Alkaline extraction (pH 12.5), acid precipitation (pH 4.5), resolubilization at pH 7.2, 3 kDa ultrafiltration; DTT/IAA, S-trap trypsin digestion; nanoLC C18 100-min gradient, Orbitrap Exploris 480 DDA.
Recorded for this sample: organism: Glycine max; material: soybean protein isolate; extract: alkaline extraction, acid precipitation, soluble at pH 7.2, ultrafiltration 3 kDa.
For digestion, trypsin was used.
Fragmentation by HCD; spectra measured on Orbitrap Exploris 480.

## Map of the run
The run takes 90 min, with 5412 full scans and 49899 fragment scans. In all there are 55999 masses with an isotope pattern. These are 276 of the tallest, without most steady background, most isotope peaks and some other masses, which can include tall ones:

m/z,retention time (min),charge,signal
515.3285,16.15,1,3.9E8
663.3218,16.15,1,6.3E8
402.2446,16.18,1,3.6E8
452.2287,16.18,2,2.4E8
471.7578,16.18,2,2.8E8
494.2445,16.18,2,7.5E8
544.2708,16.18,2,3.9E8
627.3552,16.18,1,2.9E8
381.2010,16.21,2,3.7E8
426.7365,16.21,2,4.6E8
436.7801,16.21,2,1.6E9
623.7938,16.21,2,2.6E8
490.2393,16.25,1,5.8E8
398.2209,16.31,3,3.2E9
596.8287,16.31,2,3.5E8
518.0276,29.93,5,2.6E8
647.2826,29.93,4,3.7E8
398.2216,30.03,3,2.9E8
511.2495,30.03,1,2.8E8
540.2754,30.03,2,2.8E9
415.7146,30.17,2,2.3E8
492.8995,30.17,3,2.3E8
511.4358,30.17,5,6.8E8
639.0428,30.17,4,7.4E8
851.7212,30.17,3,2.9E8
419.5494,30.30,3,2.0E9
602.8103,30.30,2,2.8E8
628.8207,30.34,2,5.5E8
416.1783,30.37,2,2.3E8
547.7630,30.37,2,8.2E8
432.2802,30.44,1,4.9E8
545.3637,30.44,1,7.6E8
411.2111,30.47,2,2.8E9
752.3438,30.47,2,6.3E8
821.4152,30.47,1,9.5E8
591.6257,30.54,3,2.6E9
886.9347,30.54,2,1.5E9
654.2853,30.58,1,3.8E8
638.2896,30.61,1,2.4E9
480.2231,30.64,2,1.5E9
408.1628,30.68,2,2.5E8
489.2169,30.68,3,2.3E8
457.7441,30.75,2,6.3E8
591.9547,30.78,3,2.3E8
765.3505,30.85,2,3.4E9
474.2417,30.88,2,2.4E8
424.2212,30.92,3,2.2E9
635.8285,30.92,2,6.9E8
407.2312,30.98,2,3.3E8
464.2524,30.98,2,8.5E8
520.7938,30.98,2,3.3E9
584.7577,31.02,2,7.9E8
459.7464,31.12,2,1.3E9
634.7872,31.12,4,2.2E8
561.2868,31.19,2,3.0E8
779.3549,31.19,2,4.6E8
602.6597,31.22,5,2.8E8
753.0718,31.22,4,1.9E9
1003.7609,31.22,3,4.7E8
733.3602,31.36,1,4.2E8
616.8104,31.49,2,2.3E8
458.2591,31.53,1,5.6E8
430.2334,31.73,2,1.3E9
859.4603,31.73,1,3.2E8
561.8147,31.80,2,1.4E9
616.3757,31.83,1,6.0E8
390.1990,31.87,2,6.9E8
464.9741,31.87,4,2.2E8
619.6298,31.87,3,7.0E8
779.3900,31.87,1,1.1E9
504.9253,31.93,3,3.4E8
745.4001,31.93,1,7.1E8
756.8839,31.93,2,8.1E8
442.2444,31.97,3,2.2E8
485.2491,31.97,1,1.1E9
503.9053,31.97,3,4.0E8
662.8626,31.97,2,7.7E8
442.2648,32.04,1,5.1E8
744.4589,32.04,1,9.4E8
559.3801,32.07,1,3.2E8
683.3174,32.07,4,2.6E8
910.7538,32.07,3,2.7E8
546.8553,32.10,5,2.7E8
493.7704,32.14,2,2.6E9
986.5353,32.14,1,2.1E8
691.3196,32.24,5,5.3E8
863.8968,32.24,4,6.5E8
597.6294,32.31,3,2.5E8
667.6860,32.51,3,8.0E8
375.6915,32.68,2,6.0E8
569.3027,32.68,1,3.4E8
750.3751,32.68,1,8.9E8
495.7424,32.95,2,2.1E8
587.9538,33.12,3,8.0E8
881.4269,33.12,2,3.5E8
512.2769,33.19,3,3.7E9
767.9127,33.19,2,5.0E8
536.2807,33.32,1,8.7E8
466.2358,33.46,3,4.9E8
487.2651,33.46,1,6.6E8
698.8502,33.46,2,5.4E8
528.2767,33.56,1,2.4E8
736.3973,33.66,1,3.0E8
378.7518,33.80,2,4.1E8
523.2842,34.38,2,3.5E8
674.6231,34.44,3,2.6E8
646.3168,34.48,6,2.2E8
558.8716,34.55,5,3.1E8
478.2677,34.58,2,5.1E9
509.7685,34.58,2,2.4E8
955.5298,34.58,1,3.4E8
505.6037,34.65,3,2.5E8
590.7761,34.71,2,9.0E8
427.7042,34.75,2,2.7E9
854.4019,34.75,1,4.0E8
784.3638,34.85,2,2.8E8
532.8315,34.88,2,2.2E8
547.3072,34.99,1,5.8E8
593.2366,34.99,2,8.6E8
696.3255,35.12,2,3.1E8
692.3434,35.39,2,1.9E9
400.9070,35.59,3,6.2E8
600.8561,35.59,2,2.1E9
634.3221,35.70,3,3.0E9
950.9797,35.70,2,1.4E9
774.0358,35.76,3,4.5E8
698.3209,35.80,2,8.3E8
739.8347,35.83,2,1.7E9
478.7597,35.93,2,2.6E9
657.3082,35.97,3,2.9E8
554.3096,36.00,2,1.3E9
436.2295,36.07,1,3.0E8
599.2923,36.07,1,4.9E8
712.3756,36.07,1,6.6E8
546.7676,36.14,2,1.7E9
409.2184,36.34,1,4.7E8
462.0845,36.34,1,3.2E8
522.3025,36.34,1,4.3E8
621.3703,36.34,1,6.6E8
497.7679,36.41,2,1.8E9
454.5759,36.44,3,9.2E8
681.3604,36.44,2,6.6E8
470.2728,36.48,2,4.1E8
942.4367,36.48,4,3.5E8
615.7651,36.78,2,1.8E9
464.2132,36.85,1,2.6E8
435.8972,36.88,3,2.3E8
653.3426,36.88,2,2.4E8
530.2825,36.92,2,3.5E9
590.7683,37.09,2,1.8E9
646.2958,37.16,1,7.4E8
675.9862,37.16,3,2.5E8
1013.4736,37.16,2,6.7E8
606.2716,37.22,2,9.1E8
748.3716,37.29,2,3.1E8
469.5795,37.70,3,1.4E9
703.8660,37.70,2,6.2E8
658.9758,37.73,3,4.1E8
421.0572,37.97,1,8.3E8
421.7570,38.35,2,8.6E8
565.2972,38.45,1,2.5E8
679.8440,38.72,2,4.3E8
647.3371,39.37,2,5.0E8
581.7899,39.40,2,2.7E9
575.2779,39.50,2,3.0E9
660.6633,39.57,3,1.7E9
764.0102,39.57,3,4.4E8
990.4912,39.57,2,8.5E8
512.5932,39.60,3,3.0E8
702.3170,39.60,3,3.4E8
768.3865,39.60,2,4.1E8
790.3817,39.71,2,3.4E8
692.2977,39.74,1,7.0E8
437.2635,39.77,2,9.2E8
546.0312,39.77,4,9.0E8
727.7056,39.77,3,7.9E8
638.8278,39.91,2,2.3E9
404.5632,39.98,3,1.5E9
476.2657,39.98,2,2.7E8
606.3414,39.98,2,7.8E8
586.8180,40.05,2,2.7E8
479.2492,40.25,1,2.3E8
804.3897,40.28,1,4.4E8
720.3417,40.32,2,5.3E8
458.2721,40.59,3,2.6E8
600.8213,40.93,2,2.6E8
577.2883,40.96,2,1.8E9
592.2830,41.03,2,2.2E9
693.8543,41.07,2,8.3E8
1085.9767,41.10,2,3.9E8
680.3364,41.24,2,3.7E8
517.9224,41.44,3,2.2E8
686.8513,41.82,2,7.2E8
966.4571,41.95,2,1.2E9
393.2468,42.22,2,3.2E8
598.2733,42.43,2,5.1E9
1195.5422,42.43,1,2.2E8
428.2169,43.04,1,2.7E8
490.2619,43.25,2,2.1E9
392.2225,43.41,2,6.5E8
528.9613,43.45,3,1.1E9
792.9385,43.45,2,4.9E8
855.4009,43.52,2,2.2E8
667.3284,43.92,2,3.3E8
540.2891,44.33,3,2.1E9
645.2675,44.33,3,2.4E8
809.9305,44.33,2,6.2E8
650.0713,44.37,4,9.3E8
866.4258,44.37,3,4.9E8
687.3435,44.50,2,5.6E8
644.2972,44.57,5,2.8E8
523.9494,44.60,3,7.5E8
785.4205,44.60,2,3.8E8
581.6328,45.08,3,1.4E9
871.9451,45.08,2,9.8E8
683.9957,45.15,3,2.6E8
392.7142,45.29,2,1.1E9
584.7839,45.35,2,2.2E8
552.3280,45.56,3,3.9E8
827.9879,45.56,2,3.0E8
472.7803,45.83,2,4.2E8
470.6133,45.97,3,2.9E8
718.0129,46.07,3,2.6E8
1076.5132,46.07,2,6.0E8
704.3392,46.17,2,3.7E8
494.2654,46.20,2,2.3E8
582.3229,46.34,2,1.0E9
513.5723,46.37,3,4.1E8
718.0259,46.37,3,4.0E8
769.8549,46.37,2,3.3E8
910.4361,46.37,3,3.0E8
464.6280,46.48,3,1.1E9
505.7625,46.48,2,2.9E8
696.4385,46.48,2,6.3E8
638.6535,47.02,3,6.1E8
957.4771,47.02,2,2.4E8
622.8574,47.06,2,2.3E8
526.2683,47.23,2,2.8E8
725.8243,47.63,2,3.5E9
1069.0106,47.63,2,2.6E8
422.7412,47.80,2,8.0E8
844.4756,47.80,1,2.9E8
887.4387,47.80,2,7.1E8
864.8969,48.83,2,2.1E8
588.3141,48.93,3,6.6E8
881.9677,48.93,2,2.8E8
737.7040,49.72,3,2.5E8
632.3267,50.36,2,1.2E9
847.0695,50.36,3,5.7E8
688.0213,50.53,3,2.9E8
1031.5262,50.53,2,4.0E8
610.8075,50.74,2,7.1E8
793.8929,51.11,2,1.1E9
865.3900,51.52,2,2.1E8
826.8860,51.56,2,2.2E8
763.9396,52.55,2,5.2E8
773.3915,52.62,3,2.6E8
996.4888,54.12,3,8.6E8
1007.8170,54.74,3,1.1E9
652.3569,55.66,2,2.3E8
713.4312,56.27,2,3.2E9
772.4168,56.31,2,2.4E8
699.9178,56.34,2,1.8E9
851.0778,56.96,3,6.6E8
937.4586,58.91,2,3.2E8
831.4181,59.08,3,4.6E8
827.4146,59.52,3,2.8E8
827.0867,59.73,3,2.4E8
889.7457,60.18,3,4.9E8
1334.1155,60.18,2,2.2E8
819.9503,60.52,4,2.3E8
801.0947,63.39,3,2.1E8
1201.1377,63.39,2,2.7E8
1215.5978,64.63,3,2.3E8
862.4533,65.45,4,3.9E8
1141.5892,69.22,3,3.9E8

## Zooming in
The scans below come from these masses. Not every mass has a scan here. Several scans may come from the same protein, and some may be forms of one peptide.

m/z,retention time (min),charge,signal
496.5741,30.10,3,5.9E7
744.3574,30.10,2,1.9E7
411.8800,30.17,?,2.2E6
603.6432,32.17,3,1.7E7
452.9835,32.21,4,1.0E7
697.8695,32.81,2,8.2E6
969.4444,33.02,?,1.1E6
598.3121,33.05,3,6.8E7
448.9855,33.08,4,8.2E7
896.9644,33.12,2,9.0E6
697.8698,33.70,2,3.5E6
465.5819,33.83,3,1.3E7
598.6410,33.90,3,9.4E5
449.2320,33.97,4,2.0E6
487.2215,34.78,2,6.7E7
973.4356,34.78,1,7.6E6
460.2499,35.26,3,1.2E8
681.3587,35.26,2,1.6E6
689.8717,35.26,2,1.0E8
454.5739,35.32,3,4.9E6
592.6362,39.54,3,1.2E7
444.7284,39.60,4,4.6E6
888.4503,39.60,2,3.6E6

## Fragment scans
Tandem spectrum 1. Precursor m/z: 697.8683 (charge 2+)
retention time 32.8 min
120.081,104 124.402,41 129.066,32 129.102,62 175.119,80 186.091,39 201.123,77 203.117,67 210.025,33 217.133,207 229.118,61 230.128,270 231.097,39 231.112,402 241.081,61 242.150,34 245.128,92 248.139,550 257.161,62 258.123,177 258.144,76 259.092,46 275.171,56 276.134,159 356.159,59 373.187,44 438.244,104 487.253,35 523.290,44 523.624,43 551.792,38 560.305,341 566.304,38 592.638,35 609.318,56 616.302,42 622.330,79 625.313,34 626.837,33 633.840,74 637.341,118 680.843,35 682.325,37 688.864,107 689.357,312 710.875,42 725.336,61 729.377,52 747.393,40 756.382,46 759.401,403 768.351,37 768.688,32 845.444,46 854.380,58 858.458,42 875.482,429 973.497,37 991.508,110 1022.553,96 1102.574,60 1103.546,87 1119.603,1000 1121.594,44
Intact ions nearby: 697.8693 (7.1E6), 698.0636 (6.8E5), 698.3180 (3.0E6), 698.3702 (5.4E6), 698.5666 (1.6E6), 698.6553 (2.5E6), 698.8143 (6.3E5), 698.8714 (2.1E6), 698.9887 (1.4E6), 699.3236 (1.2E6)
Annotation:
275.171 y2
622.330 y5
875.482 y7
438.244 y7²⁺
1022.553 y8
1119.603 y9
560.305 y9²⁺
633.840 y10²⁺
276.134 b2
373.187 b3
129.102 y1-H2O
257.161 y2-H2O
258.144 y2-NH3
858.458 y7-NH3
258.123 b2-H2O
356.159 b3-NH3
756.382 b6-NH3
1103.546 b9-NH3
616.302 b10-NH3²⁺
248.139 a2
688.864 parent-H2O²⁺
689.357 parent-NH3²⁺
217.133 internal FP-CO
245.128 internal FP
729.377 internal PRP(+15.99)PHQ
120.081 F immonium
Top hit: QFPFPRP(+15.99)PHQK (25%) or QFPFPRPP(+15.99)HQK (25%) or QFPFPRPPH(+15.99)QK (20%) or another sequence or form (30%)

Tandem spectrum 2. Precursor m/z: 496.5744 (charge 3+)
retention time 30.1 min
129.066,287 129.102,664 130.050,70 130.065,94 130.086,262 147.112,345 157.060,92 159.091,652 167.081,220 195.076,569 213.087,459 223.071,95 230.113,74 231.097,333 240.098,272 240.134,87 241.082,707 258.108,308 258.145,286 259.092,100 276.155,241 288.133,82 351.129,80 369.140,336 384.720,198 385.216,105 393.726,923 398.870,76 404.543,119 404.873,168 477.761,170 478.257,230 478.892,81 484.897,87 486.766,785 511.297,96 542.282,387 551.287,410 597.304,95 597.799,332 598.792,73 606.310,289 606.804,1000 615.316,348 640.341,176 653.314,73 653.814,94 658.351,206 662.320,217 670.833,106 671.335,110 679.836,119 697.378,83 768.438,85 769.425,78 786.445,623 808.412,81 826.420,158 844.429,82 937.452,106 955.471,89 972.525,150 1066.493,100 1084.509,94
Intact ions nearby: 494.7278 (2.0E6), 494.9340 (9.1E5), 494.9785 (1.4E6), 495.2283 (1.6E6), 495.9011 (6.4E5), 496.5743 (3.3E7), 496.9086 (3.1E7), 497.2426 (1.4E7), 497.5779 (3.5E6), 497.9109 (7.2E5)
Annotation:
147.112 y1
276.155 y2
786.445 y6
393.726 y6²⁺
972.525 y7
486.766 y7²⁺
551.287 y8²⁺
615.316 y9²⁺
679.836 y10²⁺
259.092 b2
129.102 y1-H2O
130.086 y1-NH3
258.145 y2-H2O
768.438 y6-H2O
769.425 y6-NH3
384.720 y6-H2O²⁺
385.216 y6-NH3²⁺
477.761 y7-H2O²⁺
478.257 y7-NH3²⁺
542.282 y8-H2O²⁺
606.310 y9-H2O²⁺
606.804 y9-NH3²⁺
670.833 y10-H2O²⁺
241.082 b2-H2O
369.140 b3-H2O
1066.493 b8-NH3
231.097 a2
230.113 internal EQ-CO
240.098 internal EQ-H2O
258.108 internal EQ
511.297 internal PRKE
640.341 internal PRKEE
159.091 W immonium
671.335 y10-H2O²⁺ iso1
Top hit: EEQEWPRKEEK (99%)

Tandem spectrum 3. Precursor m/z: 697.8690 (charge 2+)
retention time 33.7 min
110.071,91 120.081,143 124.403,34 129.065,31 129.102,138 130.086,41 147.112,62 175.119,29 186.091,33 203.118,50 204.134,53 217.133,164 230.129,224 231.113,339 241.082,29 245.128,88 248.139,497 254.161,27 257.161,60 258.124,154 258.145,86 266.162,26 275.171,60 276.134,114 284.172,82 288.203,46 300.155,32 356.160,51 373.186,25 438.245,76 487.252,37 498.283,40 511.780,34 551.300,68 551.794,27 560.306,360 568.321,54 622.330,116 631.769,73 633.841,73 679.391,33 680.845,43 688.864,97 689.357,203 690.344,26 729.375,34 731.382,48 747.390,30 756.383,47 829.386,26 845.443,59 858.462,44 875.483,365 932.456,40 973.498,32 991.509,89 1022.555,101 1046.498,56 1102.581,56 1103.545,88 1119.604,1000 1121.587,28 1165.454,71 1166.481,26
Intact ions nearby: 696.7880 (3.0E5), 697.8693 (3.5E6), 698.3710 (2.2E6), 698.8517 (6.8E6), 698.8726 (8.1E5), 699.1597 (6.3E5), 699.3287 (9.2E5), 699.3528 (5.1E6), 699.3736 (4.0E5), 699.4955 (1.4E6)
Annotation:
147.112 y1
275.171 y2
622.330 y5
875.483 y7
438.245 y7²⁺
1022.555 y8
511.780 y8²⁺
1119.604 y9
560.306 y9²⁺
633.841 y10²⁺
276.134 b2
373.186 b3
129.102 y1-H2O
130.086 y1-NH3
257.161 y2-H2O
258.145 y2-NH3
858.462 y7-NH3
1102.581 y9-NH3
258.124 b2-H2O
356.160 b3-NH3
756.383 b6-NH3
1103.545 b9-NH3
248.139 a2
688.864 parent-H2O²⁺
689.357 parent-NH3²⁺
217.133 internal FP-CO
245.128 internal FP
254.161 internal PR
498.283 internal PFPR
729.375 internal PRPP(+15.99)HQ
110.071 H immonium
120.081 F immonium
Top hit: QFPFPRPP(+15.99)HQK (25%) or QFPFPRP(+15.99)PHQK (25%) or QFPFPRPPH(+15.99)QK (20%) or another sequence or form (30%)

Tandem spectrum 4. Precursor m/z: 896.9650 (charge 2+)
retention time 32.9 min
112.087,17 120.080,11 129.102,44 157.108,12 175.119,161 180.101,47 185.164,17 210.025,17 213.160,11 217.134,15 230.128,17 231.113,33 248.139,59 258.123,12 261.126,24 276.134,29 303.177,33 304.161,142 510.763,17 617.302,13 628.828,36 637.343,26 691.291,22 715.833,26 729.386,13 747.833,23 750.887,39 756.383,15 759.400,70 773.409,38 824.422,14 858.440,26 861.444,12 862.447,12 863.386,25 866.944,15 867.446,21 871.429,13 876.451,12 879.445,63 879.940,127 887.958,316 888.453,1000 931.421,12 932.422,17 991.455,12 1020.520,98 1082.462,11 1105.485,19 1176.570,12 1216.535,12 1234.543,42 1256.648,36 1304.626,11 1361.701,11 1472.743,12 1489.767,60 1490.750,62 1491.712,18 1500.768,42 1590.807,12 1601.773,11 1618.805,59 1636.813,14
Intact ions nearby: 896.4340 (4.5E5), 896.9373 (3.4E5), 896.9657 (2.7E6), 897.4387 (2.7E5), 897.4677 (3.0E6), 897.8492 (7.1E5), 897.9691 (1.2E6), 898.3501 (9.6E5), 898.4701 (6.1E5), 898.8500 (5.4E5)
Annotation:
175.119 y1
304.161 y2
1020.520 y8
510.763 y8²⁺
637.343 y10²⁺
759.400 y12²⁺
276.134 b2
617.302 b5
773.409 b6
1489.767 b12
1618.805 b13
157.108 y1-H2O
1256.648 y10-NH3
628.828 y10-NH3²⁺
1500.768 y12-NH3
750.887 y12-NH3²⁺
824.422 y13-NH3²⁺
258.123 b2-H2O
756.383 b6-NH3
1472.743 b12-NH3
1601.773 b13-NH3
248.139 a2
1590.807 a13
887.958 parent-H2O²⁺
888.453 parent-NH3²⁺
112.087 R-NH3 immonium
120.080 F immonium
Top hit: QFPFPRPPHQKEER (90%)

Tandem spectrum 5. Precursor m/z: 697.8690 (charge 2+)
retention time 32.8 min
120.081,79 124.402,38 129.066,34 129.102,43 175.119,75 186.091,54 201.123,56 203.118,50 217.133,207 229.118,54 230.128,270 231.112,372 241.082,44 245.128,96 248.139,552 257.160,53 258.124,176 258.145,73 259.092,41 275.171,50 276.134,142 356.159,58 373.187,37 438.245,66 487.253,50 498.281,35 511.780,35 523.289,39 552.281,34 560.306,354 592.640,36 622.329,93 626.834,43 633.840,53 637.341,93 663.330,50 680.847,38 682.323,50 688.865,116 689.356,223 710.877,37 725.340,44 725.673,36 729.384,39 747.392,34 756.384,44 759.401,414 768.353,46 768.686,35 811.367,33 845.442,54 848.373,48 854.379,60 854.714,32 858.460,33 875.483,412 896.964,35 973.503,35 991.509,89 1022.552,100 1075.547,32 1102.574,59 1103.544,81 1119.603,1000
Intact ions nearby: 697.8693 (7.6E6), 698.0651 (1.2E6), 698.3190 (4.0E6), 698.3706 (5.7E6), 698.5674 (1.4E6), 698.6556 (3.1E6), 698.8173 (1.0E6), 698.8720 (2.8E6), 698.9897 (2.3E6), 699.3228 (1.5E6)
Annotation:
275.171 y2
622.329 y5
875.483 y7
438.245 y7²⁺
1022.552 y8
511.780 y8²⁺
1119.603 y9
560.306 y9²⁺
633.840 y10²⁺
276.134 b2
373.187 b3
129.102 y1-H2O
257.160 y2-H2O
258.145 y2-NH3
858.460 y7-NH3
258.124 b2-H2O
356.159 b3-NH3
756.384 b6-NH3
1103.544 b9-NH3
248.139 a2
688.865 parent-H2O²⁺
689.356 parent-NH3²⁺
217.133 internal FP-CO
245.128 internal FP
498.281 internal PFPR
120.081 F immonium
Top hit: QFPFPRP(+15.99)PHQK (25%) or QFPFPRPP(+15.99)HQK (25%) or QFPFPRPPH(+15.99)QK (20%) or another sequence or form (30%)

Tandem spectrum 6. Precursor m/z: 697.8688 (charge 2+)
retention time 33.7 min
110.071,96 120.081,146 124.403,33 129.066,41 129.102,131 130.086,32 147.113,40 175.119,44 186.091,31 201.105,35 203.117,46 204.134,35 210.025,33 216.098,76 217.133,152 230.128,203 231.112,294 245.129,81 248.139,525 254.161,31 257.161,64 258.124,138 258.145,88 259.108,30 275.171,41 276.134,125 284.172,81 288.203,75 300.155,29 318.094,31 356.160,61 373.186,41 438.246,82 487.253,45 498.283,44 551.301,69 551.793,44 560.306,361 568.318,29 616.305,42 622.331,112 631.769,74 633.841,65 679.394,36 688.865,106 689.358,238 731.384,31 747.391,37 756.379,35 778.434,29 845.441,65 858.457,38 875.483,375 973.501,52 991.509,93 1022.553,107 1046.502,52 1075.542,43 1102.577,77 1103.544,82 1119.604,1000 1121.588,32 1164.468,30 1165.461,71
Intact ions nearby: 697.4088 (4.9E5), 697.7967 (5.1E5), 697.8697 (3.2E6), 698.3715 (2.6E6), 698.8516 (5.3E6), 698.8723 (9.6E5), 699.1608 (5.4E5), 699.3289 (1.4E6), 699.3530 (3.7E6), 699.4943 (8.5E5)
Annotation:
147.113 y1
275.171 y2
622.331 y5
778.434 y6
875.483 y7
438.246 y7²⁺
1022.553 y8
1119.604 y9
560.306 y9²⁺
633.841 y10²⁺
276.134 b2
373.186 b3
129.102 y1-H2O
130.086 y1-NH3
257.161 y2-H2O
258.145 y2-NH3
858.457 y7-NH3
258.124 b2-H2O
259.108 b2-NH3
356.160 b3-NH3
756.379 b6-NH3
1103.544 b9-NH3
616.305 b10-NH3²⁺
248.139 a2
688.865 parent-H2O²⁺
689.358 parent-NH3²⁺
217.133 internal FP-CO
245.129 internal FP
254.161 internal PR
498.283 internal PFPR
110.071 H immonium
120.081 F immonium
Top hit: QFPFPRPP(+15.99)HQK (25%) or QFPFPRP(+15.99)PHQK (25%) or QFPFPRPPH(+15.99)QK (20%) or another sequence or form (30%)

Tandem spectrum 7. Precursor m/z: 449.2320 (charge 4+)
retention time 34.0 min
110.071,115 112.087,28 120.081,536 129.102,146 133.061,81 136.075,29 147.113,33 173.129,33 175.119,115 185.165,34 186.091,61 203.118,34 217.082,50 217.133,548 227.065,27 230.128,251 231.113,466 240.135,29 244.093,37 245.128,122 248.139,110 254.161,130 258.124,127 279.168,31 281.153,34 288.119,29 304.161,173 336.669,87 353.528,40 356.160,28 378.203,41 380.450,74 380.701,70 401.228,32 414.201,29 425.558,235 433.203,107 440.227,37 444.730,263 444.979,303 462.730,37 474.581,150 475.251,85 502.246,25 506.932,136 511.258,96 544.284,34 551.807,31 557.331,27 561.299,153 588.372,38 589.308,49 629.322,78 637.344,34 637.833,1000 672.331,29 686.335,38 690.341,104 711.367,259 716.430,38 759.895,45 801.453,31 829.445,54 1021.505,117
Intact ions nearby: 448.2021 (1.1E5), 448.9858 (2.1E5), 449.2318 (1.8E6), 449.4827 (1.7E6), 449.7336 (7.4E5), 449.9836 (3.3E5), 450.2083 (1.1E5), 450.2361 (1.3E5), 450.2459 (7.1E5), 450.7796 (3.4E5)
Compared with scan 4, the neutral mass is about 0.98 Da heavier. Recurring here: that scan's y1 and y2. Shifted by that mass, divided by the ion's charge: that scan's y8 to 1021.505, y8²⁺ to 511.258, y10²⁺ to 637.833, y12²⁺ to 759.895.
Annotation:
175.119 y1
304.161 y2
433.203 y3
561.299 y4
281.153 y4²⁺
690.341 y5
414.201 y6²⁺
462.730 y7²⁺
1021.505 y8
511.258 y8²⁺
589.308 y9²⁺
637.833 y10²⁺
425.558 y10³⁺
711.367 y11²⁺
474.581 y11³⁺
759.895 y12²⁺
506.932 y12³⁺
380.450 y12⁴⁺
672.331 y5-H2O
336.669 y5-H2O²⁺
629.322 y10-NH3²⁺
258.124 b2-H2O
356.160 b3-NH3
502.246 b4-H2O
378.203 b6-H2O²⁺
475.251 b8-H2O²⁺
248.139 a2
444.730 parent-H2O⁴⁺
444.979 parent-NH3⁴⁺
217.133 internal FP-CO
245.128 internal FP
254.161 internal PR
401.228 internal FPR
110.071 H immonium
112.087 R-NH3 immonium
120.081 F immonium
380.701 y12⁴⁺ iso1
Top hit: QFPFPRPPHQ(+0.98)KEER (99%)

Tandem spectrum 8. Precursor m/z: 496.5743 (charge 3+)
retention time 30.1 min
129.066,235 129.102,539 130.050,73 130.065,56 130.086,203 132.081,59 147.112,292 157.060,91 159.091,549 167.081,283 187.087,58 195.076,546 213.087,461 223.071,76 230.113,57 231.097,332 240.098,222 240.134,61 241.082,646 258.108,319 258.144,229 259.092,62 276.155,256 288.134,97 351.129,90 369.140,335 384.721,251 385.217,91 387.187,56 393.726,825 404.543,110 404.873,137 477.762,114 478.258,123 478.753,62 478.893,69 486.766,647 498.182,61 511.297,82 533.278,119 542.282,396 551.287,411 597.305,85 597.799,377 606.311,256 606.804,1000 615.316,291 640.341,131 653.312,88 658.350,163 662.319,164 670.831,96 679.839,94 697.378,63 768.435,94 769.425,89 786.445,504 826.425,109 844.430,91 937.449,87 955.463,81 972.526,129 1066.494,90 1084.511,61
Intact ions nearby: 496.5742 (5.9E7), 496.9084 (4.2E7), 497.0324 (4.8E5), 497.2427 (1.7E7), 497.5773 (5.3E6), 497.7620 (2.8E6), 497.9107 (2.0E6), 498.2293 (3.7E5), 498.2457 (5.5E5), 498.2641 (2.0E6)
The same precursor as scan 2 and at about the same time. The peaks in common include scan 2's y2, y6, y6²⁺, y7, y7²⁺, y8²⁺, y9²⁺ and y10²⁺.
Annotation:
147.112 y1
276.155 y2
786.445 y6
393.726 y6²⁺
972.526 y7
486.766 y7²⁺
551.287 y8²⁺
615.316 y9²⁺
679.839 y10²⁺
259.092 b2
129.102 y1-H2O
130.086 y1-NH3
258.144 y2-H2O
387.187 y3-H2O
768.435 y6-H2O
769.425 y6-NH3
384.721 y6-H2O²⁺
385.217 y6-NH3²⁺
477.762 y7-H2O²⁺
542.282 y8-H2O²⁺
606.311 y9-H2O²⁺
606.804 y9-NH3²⁺
670.831 y10-H2O²⁺
241.082 b2-H2O
369.140 b3-H2O
498.182 b4-H2O
1066.494 b8-NH3
231.097 a2
230.113 internal EQ-CO
240.098 internal EQ-H2O
258.108 internal EQ
511.297 internal PRKE
640.341 internal PRKEE
159.091 W immonium
Top hit: EEQEWPRKEEK (99%)

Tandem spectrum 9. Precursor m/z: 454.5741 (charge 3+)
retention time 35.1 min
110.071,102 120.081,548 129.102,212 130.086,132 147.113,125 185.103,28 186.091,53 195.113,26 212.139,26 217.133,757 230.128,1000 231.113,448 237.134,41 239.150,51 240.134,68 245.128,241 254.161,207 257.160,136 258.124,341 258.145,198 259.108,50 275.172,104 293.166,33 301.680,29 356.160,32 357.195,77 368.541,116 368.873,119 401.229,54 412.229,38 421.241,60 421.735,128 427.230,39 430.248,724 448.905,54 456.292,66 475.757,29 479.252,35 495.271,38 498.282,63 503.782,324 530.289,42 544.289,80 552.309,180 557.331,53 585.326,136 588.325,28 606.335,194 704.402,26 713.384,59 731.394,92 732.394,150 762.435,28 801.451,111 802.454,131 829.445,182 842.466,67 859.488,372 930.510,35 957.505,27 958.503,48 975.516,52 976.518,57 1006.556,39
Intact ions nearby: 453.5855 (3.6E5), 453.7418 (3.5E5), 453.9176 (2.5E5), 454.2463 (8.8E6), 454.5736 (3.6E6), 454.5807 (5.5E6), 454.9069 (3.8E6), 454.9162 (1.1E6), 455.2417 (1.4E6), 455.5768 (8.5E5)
Annotation:
147.113 y1
275.172 y2
412.229 y3
606.335 y5
762.435 y6
859.488 y7
430.248 y7²⁺
1006.556 y8
503.782 y8²⁺
552.309 y9²⁺
368.541 y9³⁺
259.108 b2
356.160 b3
129.102 y1-H2O
130.086 y1-NH3
257.160 y2-H2O
258.145 y2-NH3
842.466 y7-NH3
421.735 y7-NH3²⁺
495.271 y8-NH3²⁺
231.113 a2
195.113 internal PP
217.133 internal FP-CO
245.128 internal FP
254.161 internal PR
401.229 internal FPR
498.282 internal PFPR
585.326 internal PRPPH
713.384 internal PRPPHQ
110.071 H immonium
120.081 F immonium
368.873 y9³⁺ iso1
Top hit: (-17.03)-QFPFPRPPHQK (99%)

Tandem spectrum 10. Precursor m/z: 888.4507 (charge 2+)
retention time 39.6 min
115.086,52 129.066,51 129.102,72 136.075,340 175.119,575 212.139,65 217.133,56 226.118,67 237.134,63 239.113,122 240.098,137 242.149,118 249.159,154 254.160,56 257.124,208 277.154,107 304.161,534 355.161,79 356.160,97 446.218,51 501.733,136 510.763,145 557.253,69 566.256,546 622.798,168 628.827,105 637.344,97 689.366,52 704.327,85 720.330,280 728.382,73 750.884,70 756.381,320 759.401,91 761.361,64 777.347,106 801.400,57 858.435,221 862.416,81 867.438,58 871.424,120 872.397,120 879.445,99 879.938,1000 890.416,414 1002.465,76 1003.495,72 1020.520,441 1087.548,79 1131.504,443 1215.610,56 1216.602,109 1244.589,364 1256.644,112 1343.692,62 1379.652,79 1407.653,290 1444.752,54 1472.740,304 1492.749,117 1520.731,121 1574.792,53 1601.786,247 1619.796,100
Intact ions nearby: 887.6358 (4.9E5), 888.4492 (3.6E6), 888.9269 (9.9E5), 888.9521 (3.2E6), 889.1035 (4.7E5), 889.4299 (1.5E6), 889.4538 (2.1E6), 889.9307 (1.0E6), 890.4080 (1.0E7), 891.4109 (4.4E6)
Compared with scan 4, the neutral mass is about 17.03 Da lighter. Shared peaks include that scan's y1, y2, y8, y8²⁺, y10²⁺ and y12²⁺. Moved by the same mass: that scan's b6 to 756.381, b12 to 1472.740, b13 to 1601.786.
Annotation:
175.119 y1
304.161 y2
1020.520 y8
510.763 y8²⁺
637.344 y10²⁺
759.401 y12²⁺
356.160 b3
756.381 b6
1087.548 b9
1215.610 b10
1343.692 b11
1472.740 b12
1601.786 b13
801.400 b13²⁺
1003.495 y8-NH3
1256.644 y10-NH3
628.827 y10-NH3²⁺
750.884 y12-NH3²⁺
728.382 a6
1444.752 a12
879.445 parent-H2O²⁺
879.938 parent-NH3²⁺
254.160 internal PR
Top hit: (-17.03)-QFPFPRPPHQKEER (99%)

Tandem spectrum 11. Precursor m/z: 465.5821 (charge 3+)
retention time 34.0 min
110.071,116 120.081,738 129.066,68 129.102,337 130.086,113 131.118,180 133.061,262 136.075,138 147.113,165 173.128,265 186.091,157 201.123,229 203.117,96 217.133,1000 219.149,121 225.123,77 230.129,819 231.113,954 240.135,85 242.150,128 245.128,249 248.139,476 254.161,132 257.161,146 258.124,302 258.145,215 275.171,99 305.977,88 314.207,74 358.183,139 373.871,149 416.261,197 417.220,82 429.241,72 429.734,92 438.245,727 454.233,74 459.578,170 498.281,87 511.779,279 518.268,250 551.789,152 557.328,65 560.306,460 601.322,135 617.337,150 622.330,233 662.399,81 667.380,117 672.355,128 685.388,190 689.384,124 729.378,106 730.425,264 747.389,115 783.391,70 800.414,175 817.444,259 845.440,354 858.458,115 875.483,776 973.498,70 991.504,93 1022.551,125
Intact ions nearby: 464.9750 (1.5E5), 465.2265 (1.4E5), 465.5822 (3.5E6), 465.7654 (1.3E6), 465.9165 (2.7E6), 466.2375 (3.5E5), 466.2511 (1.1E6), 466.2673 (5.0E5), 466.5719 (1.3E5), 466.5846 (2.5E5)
Annotation:
147.113 y1
275.171 y2
622.330 y5
875.483 y7
438.245 y7²⁺
1022.551 y8
511.779 y8²⁺
560.306 y9²⁺
373.871 y9³⁺
129.102 y1-H2O
130.086 y1-NH3
257.161 y2-H2O
258.145 y2-NH3
858.458 y7-NH3
429.734 y7-NH3²⁺
258.124 b2-H2O
248.139 a2
459.578 parent-H2O³⁺
498.281 internal PFPR
601.322 internal PRPP(+15.99)H
729.378 internal PRPP(+15.99)HQ
110.071 H immonium
120.081 F immonium
Top hit: QFPFPRPP(+15.99)HQK (25%) or QFPFPRP(+15.99)PHQK (25%) or QFPFPRPPH(+15.99)QK (20%) or another sequence or form (30%)

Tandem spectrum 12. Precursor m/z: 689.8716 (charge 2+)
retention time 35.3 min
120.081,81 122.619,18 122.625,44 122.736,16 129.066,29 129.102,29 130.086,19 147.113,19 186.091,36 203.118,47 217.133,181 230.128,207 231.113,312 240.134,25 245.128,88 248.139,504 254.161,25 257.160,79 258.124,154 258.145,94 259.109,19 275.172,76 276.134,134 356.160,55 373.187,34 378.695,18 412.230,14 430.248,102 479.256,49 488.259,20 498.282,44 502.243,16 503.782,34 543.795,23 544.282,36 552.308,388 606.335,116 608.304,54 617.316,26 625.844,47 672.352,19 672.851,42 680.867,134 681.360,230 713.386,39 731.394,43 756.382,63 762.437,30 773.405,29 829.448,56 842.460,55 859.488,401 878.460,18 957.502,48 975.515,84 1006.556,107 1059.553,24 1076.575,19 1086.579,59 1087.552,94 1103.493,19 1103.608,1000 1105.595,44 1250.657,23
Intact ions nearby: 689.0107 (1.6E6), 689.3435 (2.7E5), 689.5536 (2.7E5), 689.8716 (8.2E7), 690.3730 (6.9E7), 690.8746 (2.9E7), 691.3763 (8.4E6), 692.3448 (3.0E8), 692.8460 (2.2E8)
Relative to scan 9, this peptide measures about 17.03 Da heavier. Recurring here: that scan's y3, y5, y6, y7, y7²⁺, y8, y8²⁺ and y9²⁺. Shifted by that mass: that scan's b2 to 276.134, b3 to 373.187.
Annotation:
147.113 y1
275.172 y2
412.230 y3
606.335 y5
762.437 y6
859.488 y7
430.248 y7²⁺
1006.556 y8
503.782 y8²⁺
1103.608 y9
552.308 y9²⁺
625.844 y10²⁺
276.134 b2
373.187 b3
773.405 b6
129.102 y1-H2O
130.086 y1-NH3
257.160 y2-H2O
258.145 y2-NH3
842.460 y7-NH3
258.124 b2-H2O
259.109 b2-NH3
356.160 b3-NH3
502.243 b4-H2O
756.382 b6-NH3
378.695 b6-NH3²⁺
1087.552 b9-NH3
544.282 b9-NH3²⁺
608.304 b10-NH3²⁺
248.139 a2
680.867 parent-H2O²⁺
681.360 parent-NH3²⁺
217.133 internal FP-CO
245.128 internal FP
254.161 internal PR
498.282 internal PFPR
713.386 internal PRPPHQ
120.081 F immonium
Top hit: QFPFPRPPHQK (99%)

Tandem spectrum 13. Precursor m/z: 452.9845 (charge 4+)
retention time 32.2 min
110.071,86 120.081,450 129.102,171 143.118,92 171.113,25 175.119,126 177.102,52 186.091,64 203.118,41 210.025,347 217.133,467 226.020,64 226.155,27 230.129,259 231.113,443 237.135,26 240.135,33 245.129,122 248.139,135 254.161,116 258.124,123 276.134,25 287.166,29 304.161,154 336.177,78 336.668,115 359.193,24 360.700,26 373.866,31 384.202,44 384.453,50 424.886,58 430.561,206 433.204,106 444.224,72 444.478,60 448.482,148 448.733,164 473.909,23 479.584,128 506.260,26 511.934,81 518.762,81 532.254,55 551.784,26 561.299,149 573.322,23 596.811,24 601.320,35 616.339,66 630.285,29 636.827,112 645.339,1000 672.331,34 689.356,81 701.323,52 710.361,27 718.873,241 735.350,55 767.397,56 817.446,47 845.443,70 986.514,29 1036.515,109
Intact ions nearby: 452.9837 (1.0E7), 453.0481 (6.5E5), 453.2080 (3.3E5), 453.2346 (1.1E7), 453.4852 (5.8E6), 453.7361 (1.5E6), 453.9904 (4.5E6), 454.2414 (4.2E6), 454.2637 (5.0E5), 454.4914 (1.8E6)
Annotation:
175.119 y1
304.161 y2
433.204 y3
561.299 y4
689.356 y5
1036.515 y8
518.762 y8²⁺
596.811 y9²⁺
645.339 y10²⁺
430.561 y10³⁺
718.873 y11²⁺
479.584 y11³⁺
767.397 y12²⁺
511.934 y12³⁺
384.202 y12⁴⁺
276.134 b2
672.331 y5-NH3
336.177 y5-H2O²⁺
336.668 y5-NH3²⁺
636.827 y10-NH3²⁺
710.361 y11-NH3²⁺
258.124 b2-H2O
551.784 b9-H2O²⁺
248.139 a2
448.482 parent-H2O⁴⁺
448.733 parent-NH3⁴⁺
217.133 internal FP-CO
245.129 internal FP
254.161 internal PR
601.320 internal PRPP(+15.99)H
110.071 H immonium
120.081 F immonium
384.453 y12⁴⁺ iso1
Top hit: QFPFPRPP(+15.99)HQKEER (25%) or QFPFPRP(+15.99)PHQKEER (25%) or QFPFPRPPH(+15.99)QKEER (20%) or another sequence or form (30%)

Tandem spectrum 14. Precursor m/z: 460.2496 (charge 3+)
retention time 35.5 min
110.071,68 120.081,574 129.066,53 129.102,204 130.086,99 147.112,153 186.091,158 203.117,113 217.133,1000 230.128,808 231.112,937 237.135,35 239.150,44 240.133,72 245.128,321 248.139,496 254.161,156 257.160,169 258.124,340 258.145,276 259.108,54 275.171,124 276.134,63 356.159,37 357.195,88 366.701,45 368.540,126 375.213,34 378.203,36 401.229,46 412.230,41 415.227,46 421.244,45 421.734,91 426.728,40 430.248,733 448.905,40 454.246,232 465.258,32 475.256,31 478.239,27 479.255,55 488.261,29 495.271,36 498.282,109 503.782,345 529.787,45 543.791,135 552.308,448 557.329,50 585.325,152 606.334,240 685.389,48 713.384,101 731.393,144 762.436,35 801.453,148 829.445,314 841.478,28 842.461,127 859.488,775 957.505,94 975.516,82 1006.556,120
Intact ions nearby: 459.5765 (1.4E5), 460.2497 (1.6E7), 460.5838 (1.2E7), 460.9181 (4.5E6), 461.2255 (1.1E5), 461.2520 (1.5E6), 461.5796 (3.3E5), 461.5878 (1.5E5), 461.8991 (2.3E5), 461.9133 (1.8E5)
Same neutral mass as scan 12, in a different charge state and at about the same time. The peaks in common include scan 12's y3, y5, y6, y7, y7²⁺, y8, y8²⁺ and y9²⁺.
Annotation:
147.112 y1
275.171 y2
412.230 y3
606.334 y5
762.436 y6
859.488 y7
430.248 y7²⁺
1006.556 y8
503.782 y8²⁺
552.308 y9²⁺
368.540 y9³⁺
276.134 b2
129.102 y1-H2O
130.086 y1-NH3
257.160 y2-H2O
258.145 y2-NH3
842.461 y7-NH3
421.734 y7-NH3²⁺
495.271 y8-NH3²⁺
258.124 b2-H2O
259.108 b2-NH3
356.159 b3-NH3
378.203 b6-H2O²⁺
426.728 b7-H2O²⁺
475.256 b8-H2O²⁺
248.139 a2
454.246 parent-H2O³⁺
217.133 internal FP-CO
245.128 internal FP
254.161 internal PR
401.229 internal FPR
498.282 internal PFPR
585.325 internal PRPPH
713.384 internal PRPPHQ
110.071 H immonium
120.081 F immonium
Top hit: QFPFPRPPHQK (99%)

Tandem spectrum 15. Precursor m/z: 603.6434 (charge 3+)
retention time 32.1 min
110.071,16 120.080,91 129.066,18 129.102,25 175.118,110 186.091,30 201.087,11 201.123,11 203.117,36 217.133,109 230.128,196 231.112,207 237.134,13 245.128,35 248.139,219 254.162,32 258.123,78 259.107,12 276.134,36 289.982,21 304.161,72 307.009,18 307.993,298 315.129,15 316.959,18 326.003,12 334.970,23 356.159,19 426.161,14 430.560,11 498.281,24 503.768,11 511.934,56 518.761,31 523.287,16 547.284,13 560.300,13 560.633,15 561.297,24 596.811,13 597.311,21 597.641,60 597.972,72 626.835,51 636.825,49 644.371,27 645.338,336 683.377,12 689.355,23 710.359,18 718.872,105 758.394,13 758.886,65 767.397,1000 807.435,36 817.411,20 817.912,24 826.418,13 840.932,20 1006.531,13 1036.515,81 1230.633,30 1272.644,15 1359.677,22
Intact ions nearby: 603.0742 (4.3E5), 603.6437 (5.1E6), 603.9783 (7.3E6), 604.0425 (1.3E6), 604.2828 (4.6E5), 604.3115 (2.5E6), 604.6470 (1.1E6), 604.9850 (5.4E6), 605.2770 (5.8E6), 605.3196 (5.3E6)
Annotation:
175.118 y1
304.161 y2
561.297 y4
689.355 y5
826.418 y6
1036.515 y8
518.761 y8²⁺
596.811 y9²⁺
645.338 y10²⁺
718.872 y11²⁺
767.397 y12²⁺
511.934 y12³⁺
840.932 y13²⁺
276.134 b2
817.912 b13²⁺
1272.644 y10-NH3
636.825 y10-NH3²⁺
710.359 y11-NH3²⁺
758.394 y12-H2O²⁺
758.886 y12-NH3²⁺
258.123 b2-H2O
259.107 b2-NH3
356.159 b3-NH3
248.139 a2
597.641 parent-H2O³⁺
597.972 parent-NH3³⁺
217.133 internal FP-CO
245.128 internal FP
254.162 internal PR
498.281 internal PFPR
110.071 H immonium
120.080 F immonium
Top hit: QFPFPRPP(+15.99)HQKEER (35%) or QFPFPRP(+15.99)PHQKEER (35%) or another sequence or form (30%)

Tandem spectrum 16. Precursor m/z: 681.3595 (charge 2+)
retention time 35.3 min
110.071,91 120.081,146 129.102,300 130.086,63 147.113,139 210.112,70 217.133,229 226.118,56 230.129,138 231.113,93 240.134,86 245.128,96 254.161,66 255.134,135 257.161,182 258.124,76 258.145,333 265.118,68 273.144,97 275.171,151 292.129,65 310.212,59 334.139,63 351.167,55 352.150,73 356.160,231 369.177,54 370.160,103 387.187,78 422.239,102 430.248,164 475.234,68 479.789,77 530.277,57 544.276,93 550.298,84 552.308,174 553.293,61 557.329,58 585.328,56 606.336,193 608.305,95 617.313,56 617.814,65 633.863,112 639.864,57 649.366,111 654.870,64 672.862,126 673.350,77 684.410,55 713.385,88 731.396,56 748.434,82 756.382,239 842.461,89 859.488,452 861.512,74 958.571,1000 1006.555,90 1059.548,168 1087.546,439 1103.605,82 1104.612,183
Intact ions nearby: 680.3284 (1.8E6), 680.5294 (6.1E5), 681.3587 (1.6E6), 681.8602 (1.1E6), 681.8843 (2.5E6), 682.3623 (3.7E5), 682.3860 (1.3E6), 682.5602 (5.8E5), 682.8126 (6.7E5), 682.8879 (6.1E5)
The same neutral mass as scan 9, in a different charge state and at about the same time. The peaks in common include scan 9's b3, y1, y2, y5, y7, y7²⁺, y8 and y9²⁺.
Annotation:
147.113 y1
275.171 y2
606.336 y5
859.488 y7
430.248 y7²⁺
1006.555 y8
1103.605 y9
552.308 y9²⁺
356.160 b3
756.382 b6
1087.546 b9
544.276 b9²⁺
608.305 b10²⁺
129.102 y1-H2O
130.086 y1-NH3
257.161 y2-H2O
258.145 y2-NH3
842.461 y7-NH3
231.113 a2
1059.548 a9
585.328 internal PRPPH
713.385 internal PRPPHQ
110.071 H immonium
120.081 F immonium
Top hit: (-17.03)-QFPFPRPPHQK (99%)

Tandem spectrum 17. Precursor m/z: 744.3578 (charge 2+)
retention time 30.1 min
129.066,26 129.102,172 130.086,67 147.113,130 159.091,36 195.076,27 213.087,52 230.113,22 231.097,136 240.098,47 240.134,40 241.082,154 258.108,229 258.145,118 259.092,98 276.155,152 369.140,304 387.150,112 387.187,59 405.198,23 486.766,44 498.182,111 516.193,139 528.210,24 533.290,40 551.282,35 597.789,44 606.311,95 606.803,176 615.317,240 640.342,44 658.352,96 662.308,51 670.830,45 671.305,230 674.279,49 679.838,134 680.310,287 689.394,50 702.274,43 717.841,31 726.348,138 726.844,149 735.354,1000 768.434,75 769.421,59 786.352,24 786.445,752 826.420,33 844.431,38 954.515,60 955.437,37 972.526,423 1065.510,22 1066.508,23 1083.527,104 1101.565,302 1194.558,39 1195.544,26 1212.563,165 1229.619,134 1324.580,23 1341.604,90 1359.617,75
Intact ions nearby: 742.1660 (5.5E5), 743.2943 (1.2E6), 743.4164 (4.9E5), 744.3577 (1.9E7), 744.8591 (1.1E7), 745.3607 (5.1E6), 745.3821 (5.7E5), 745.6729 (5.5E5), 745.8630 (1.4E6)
Same neutral mass as scan 8, at another charge and at about the same time. The peaks in common include that scan's y1, y2, y6, y7, y7²⁺, y8²⁺, y9²⁺ and y10²⁺.
Annotation:
147.113 y1
276.155 y2
405.198 y3
533.290 y4
689.394 y5
786.445 y6
972.526 y7
486.766 y7²⁺
1101.565 y8
551.282 y8²⁺
1229.619 y9
615.317 y9²⁺
679.838 y10²⁺
259.092 b2
387.150 b3
516.193 b4
702.274 b5
1083.527 b8
1212.563 b9
1341.604 b10
671.305 b10²⁺
129.102 y1-H2O
130.086 y1-NH3
258.145 y2-H2O
387.187 y3-H2O
768.434 y6-H2O
769.421 y6-NH3
954.515 y7-H2O
606.311 y9-H2O²⁺
606.803 y9-NH3²⁺
670.830 y10-H2O²⁺
241.082 b2-H2O
369.140 b3-H2O
498.182 b4-H2O
1065.510 b8-H2O
1194.558 b9-H2O
1195.544 b9-NH3
1324.580 b10-NH3
231.097 a2
674.279 a5
735.354 parent-H2O²⁺
230.113 internal EQ-CO
240.098 internal EQ-H2O
258.108 internal EQ
640.342 internal PRKEE
159.091 W immonium
1066.508 b8-H2O iso1
Top hit: EEQEWPRKEEK (99%)

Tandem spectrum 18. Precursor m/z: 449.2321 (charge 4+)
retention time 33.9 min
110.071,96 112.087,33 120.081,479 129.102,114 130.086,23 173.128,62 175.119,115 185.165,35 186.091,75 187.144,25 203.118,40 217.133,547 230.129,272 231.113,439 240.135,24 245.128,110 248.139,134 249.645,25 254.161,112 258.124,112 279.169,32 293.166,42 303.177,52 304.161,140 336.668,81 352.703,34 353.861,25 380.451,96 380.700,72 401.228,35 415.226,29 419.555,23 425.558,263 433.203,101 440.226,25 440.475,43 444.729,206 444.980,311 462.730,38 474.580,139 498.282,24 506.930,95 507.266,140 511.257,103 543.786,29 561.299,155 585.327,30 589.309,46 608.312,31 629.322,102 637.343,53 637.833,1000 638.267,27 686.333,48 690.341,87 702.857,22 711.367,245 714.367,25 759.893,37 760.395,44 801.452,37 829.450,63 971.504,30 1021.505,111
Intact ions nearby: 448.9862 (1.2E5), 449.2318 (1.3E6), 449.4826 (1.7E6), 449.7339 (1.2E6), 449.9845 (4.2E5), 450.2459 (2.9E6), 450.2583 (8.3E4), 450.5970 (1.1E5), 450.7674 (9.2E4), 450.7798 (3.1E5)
Same precursor as scan 7 and at about the same time. Recurring here: that scan's y9²⁺, y10²⁺, y10³⁺, y11²⁺, y11³⁺, y12²⁺, y12³⁺ and y12⁴⁺.
Annotation:
175.119 y1
304.161 y2
433.203 y3
561.299 y4
690.341 y5
462.730 y7²⁺
1021.505 y8
511.257 y8²⁺
589.309 y9²⁺
637.833 y10²⁺
425.558 y10³⁺
711.367 y11²⁺
474.580 y11³⁺
759.893 y12²⁺
506.930 y12³⁺
380.451 y12⁴⁺
336.668 y5-H2O²⁺
629.322 y10-NH3²⁺
702.857 y11-NH3²⁺
258.124 b2-H2O
543.786 b9-H2O²⁺
608.312 b10-H2O²⁺
248.139 a2
444.729 parent-H2O⁴⁺
444.980 parent-NH3⁴⁺
217.133 internal FP-CO
245.128 internal FP
254.161 internal PR
401.228 internal FPR
498.282 internal PFPR
585.327 internal PRPPH
714.367 internal PRPPHQ(+0.98)
110.071 H immonium
112.087 R-NH3 immonium
120.081 F immonium
380.700 y12⁴⁺ iso1
507.266 y12³⁺ iso1
760.395 y12²⁺ iso1
Top hit: QFPFPRPPHQ(+0.98)KEER (99%)

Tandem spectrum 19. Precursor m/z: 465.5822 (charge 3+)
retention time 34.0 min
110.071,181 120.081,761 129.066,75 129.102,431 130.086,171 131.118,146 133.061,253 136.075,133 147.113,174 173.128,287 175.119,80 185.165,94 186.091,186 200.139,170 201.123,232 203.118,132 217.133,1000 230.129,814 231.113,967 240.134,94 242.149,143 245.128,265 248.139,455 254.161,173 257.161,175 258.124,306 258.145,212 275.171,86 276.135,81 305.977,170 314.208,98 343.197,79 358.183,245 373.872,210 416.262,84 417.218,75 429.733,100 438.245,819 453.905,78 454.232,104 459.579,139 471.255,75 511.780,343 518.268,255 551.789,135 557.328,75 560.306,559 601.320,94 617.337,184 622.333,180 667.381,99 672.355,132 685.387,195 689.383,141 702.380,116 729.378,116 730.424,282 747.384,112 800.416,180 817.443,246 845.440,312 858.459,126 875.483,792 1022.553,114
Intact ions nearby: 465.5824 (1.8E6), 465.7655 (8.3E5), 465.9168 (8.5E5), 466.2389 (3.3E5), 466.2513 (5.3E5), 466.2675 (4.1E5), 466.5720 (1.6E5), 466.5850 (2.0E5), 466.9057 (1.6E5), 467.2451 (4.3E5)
Annotation:
147.113 y1
275.171 y2
622.333 y5
875.483 y7
438.245 y7²⁺
1022.553 y8
511.780 y8²⁺
560.306 y9²⁺
373.872 y9³⁺
276.135 b2
129.102 y1-H2O
130.086 y1-NH3
257.161 y2-H2O
258.145 y2-NH3
858.459 y7-NH3
429.733 y7-NH3²⁺
258.124 b2-H2O
248.139 a2
459.579 parent-H2O³⁺
601.320 internal PRP(+15.99)PH
729.378 internal PRP(+15.99)PHQ
110.071 H immonium
120.081 F immonium
Top hit: QFPFPRP(+15.99)PHQK (25%) or QFPFPRPP(+15.99)HQK (25%) or QFPFPRPPH(+15.99)QK (20%) or another sequence or form (30%)

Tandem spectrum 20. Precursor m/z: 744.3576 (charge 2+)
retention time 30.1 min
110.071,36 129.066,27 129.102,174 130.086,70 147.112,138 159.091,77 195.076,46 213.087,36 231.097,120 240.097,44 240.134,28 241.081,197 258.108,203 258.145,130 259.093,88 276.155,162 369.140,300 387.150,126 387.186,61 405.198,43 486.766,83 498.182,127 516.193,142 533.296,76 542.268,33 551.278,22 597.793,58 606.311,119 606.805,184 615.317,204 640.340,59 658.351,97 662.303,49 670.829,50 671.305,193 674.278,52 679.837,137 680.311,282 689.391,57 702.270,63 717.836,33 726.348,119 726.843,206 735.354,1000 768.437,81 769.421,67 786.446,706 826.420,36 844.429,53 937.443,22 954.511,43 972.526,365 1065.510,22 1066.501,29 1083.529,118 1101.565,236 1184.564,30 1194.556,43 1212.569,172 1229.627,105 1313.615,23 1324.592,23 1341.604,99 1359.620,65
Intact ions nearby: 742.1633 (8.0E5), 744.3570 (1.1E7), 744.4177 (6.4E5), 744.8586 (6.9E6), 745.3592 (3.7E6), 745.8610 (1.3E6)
Same precursor as scan 17 and at about the same time. Shared peaks include scan 17's y5, y6, y7, y7²⁺, y8, y9, y9²⁺ and y10²⁺.
Annotation:
147.112 y1
276.155 y2
405.198 y3
533.296 y4
689.391 y5
786.446 y6
972.526 y7
486.766 y7²⁺
1101.565 y8
1229.627 y9
615.317 y9²⁺
679.837 y10²⁺
259.093 b2
387.150 b3
516.193 b4
702.270 b5
1083.529 b8
542.268 b8²⁺
1212.569 b9
1341.604 b10
671.305 b10²⁺
129.102 y1-H2O
130.086 y1-NH3
258.145 y2-H2O
387.186 y3-H2O
768.437 y6-H2O
769.421 y6-NH3
954.511 y7-H2O
606.311 y9-H2O²⁺
606.805 y9-NH3²⁺
670.829 y10-H2O²⁺
241.081 b2-H2O
369.140 b3-H2O
498.182 b4-H2O
1065.510 b8-H2O
1066.501 b8-NH3
1194.556 b9-H2O
662.303 b10-H2O²⁺
231.097 a2
674.278 a5
1184.564 a9
1313.615 a10
735.354 parent-H2O²⁺
240.097 internal EQ-H2O
258.108 internal EQ
640.340 internal PRKEE
159.091 W immonium
Top hit: EEQEWPRKEEK (99%)

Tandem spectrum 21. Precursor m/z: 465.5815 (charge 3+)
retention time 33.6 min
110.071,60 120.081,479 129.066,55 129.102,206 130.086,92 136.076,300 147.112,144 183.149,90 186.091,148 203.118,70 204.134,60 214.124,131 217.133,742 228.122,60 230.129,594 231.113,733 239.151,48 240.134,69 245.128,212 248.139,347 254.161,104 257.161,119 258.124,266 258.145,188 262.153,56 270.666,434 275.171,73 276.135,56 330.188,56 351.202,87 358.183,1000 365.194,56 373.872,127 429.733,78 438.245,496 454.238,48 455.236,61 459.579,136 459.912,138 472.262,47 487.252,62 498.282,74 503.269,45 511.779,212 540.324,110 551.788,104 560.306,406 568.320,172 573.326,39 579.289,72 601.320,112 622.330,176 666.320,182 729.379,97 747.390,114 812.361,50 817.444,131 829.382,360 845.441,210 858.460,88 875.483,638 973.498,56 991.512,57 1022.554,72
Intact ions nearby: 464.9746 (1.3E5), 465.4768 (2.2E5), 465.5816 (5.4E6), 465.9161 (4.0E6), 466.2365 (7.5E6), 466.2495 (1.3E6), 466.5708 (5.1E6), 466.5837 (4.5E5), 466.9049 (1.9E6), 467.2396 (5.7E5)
Annotation:
147.112 y1
275.171 y2
622.330 y5
875.483 y7
438.245 y7²⁺
1022.554 y8
511.779 y8²⁺
560.306 y9²⁺
373.872 y9³⁺
276.135 b2
129.102 y1-H2O
130.086 y1-NH3
257.161 y2-H2O
258.145 y2-NH3
858.460 y7-NH3
429.733 y7-NH3²⁺
503.269 y8-NH3²⁺
258.124 b2-H2O
551.788 b9-H2O²⁺
248.139 a2
459.579 parent-H2O³⁺
498.282 internal PFPR
601.320 internal PRPP(+15.99)H
729.379 internal PRPP(+15.99)HQ
110.071 H immonium
120.081 F immonium
459.912 parent-H2O³⁺ iso1
Top hit: QFPFPRPP(+15.99)HQK (25%) or QFPFPRP(+15.99)PHQK (25%) or QFPFPRPPH(+15.99)QK (20%) or another sequence or form (30%)

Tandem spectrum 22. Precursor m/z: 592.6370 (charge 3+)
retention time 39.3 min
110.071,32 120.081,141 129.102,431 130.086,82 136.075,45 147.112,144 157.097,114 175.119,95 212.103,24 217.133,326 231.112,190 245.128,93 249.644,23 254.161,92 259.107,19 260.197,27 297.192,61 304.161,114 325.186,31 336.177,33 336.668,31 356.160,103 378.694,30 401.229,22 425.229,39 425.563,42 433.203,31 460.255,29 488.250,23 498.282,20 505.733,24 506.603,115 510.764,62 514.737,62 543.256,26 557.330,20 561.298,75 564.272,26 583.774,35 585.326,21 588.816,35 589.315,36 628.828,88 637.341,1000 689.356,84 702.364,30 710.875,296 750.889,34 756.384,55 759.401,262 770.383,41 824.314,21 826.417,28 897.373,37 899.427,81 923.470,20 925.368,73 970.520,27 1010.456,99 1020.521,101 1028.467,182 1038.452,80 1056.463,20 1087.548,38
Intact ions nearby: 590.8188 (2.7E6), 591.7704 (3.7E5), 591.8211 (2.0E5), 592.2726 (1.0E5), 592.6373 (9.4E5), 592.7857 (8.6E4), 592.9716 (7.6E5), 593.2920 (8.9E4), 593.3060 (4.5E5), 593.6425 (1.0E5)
Same neutral mass as scan 10, in a different charge state and at about the same time. Recurring here: that scan's b6, b9, y1, y2, y8, y8²⁺, y10²⁺ and y12²⁺.
Annotation:
175.119 y1
304.161 y2
433.203 y3
561.298 y4
689.356 y5
826.417 y6
923.470 y7
1020.521 y8
510.764 y8²⁺
588.816 y9²⁺
637.341 y10²⁺
710.875 y11²⁺
759.401 y12²⁺
506.603 y12³⁺
259.107 b2
356.160 b3
756.384 b6
378.694 b6²⁺
1087.548 b9
336.177 y5-H2O²⁺
336.668 y5-NH3²⁺
628.828 y10-NH3²⁺
702.364 y11-NH3²⁺
750.889 y12-NH3²⁺
231.112 a2
217.133 internal FP-CO
245.128 internal FP
254.161 internal PR
401.229 internal FPR
498.282 internal PFPR
585.326 internal PRPPH
110.071 H immonium
120.081 F immonium
589.315 y9²⁺ iso1
Top hit: (-17.03)-QFPFPRPPHQKEER (99%)

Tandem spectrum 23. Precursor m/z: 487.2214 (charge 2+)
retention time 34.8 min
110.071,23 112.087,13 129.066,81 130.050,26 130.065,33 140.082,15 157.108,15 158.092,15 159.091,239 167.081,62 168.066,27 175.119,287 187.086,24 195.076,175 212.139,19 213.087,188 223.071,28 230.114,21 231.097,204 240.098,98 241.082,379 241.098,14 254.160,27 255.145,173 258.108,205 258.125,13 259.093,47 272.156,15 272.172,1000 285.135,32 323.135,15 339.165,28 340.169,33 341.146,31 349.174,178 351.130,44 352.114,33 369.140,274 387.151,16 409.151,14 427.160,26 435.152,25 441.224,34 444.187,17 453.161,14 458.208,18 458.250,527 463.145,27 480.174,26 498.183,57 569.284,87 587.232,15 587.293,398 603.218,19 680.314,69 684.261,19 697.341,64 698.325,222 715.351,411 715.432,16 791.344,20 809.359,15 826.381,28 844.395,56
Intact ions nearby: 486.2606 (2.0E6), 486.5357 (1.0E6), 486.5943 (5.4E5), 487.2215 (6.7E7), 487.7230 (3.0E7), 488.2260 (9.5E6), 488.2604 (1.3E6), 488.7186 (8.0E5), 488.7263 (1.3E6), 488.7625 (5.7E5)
Relative to scan 20, the neutral mass is about 514.27 Da lighter. Recurring here: that scan's b2 and b3. Moved by the same mass: scan 20's y5 to 175.119 (y1 here), y6 to 272.172 (y2 here), y7 to 458.250 (y3 here), y8 to 587.293 (y4 here), y9 to 715.351 (y5 here).
Annotation:
175.119 y1
272.172 y2
458.250 y3
587.293 y4
715.351 y5
844.395 y6
259.093 b2
387.151 b3
157.108 y1-H2O
158.092 y1-NH3
254.160 y2-H2O
255.145 y2-NH3
441.224 y3-NH3
569.284 y4-H2O
697.341 y5-H2O
698.325 y5-NH3
349.174 y5-H2O²⁺
826.381 y6-H2O
241.082 b2-H2O
369.140 b3-H2O
498.183 b4-H2O
684.261 b5-H2O
231.097 a2
230.114 internal EQ-CO
240.098 internal EQ-H2O
258.108 internal EQ
444.187 internal QEW
112.087 R-NH3 immonium
159.091 W immonium
Top hit: EEQEWPR (99%)

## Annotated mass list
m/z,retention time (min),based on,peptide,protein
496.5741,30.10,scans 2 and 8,EEQEWPRKEEK,CG-3
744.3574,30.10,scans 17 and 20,EEQEWPRKEEK,CG-3
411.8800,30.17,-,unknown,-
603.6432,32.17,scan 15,QFPFPRPP(+15.99)HQKEER (only a guess),"CG-3, if the peptide is right"
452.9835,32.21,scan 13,QFPFPRPP(+15.99)HQKEER (only a guess),"CG-3, if the peptide is right"
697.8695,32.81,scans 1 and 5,QFPFPRP(+15.99)PHQK (only a guess),"CG-3, if the peptide is right"
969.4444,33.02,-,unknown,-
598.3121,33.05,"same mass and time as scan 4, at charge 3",QFPFPRPPHQKEER,CG-3
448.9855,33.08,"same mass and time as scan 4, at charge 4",QFPFPRPPHQKEER,CG-3
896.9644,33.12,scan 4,QFPFPRPPHQKEER,CG-3
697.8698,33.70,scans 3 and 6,QFPFPRPP(+15.99)HQK (only a guess),"CG-3, if the peptide is right"
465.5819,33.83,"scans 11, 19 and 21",QFPFPRPP(+15.99)HQK (only a guess),"CG-3, if the peptide is right"
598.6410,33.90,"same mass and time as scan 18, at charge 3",QFPFPRPPHQ(+0.98)KEER,CG-3
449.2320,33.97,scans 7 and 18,QFPFPRPPHQ(+0.98)KEER,CG-3
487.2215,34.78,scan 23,EEQEWPR,CG-3
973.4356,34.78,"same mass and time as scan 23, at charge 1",EEQEWPR,CG-3
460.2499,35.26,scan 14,QFPFPRPPHQK,CG-3
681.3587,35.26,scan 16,(-17.03)-QFPFPRPPHQK,CG-3
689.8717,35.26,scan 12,QFPFPRPPHQK,CG-3
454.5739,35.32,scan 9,(-17.03)-QFPFPRPPHQK,CG-3
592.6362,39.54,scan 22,(-17.03)-QFPFPRPPHQKEER,CG-3
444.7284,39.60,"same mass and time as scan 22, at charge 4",(-17.03)-QFPFPRPPHQKEER,CG-3
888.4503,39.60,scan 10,(-17.03)-QFPFPRPPHQKEER,CG-3

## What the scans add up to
- Scans 2, 4, 7, 8, 9, 10, 12, 14, 16, 17, 18, 20, 22 and 23: 4 peptides of Beta-conglycinin alpha subunit 1 (CG-3, P0DO16). These scans cover residues 121-131 and 152-165 of its 605 residues. Scans 1, 3, 5, 6, 11, 13, 15, 19 and 21 may belong here too.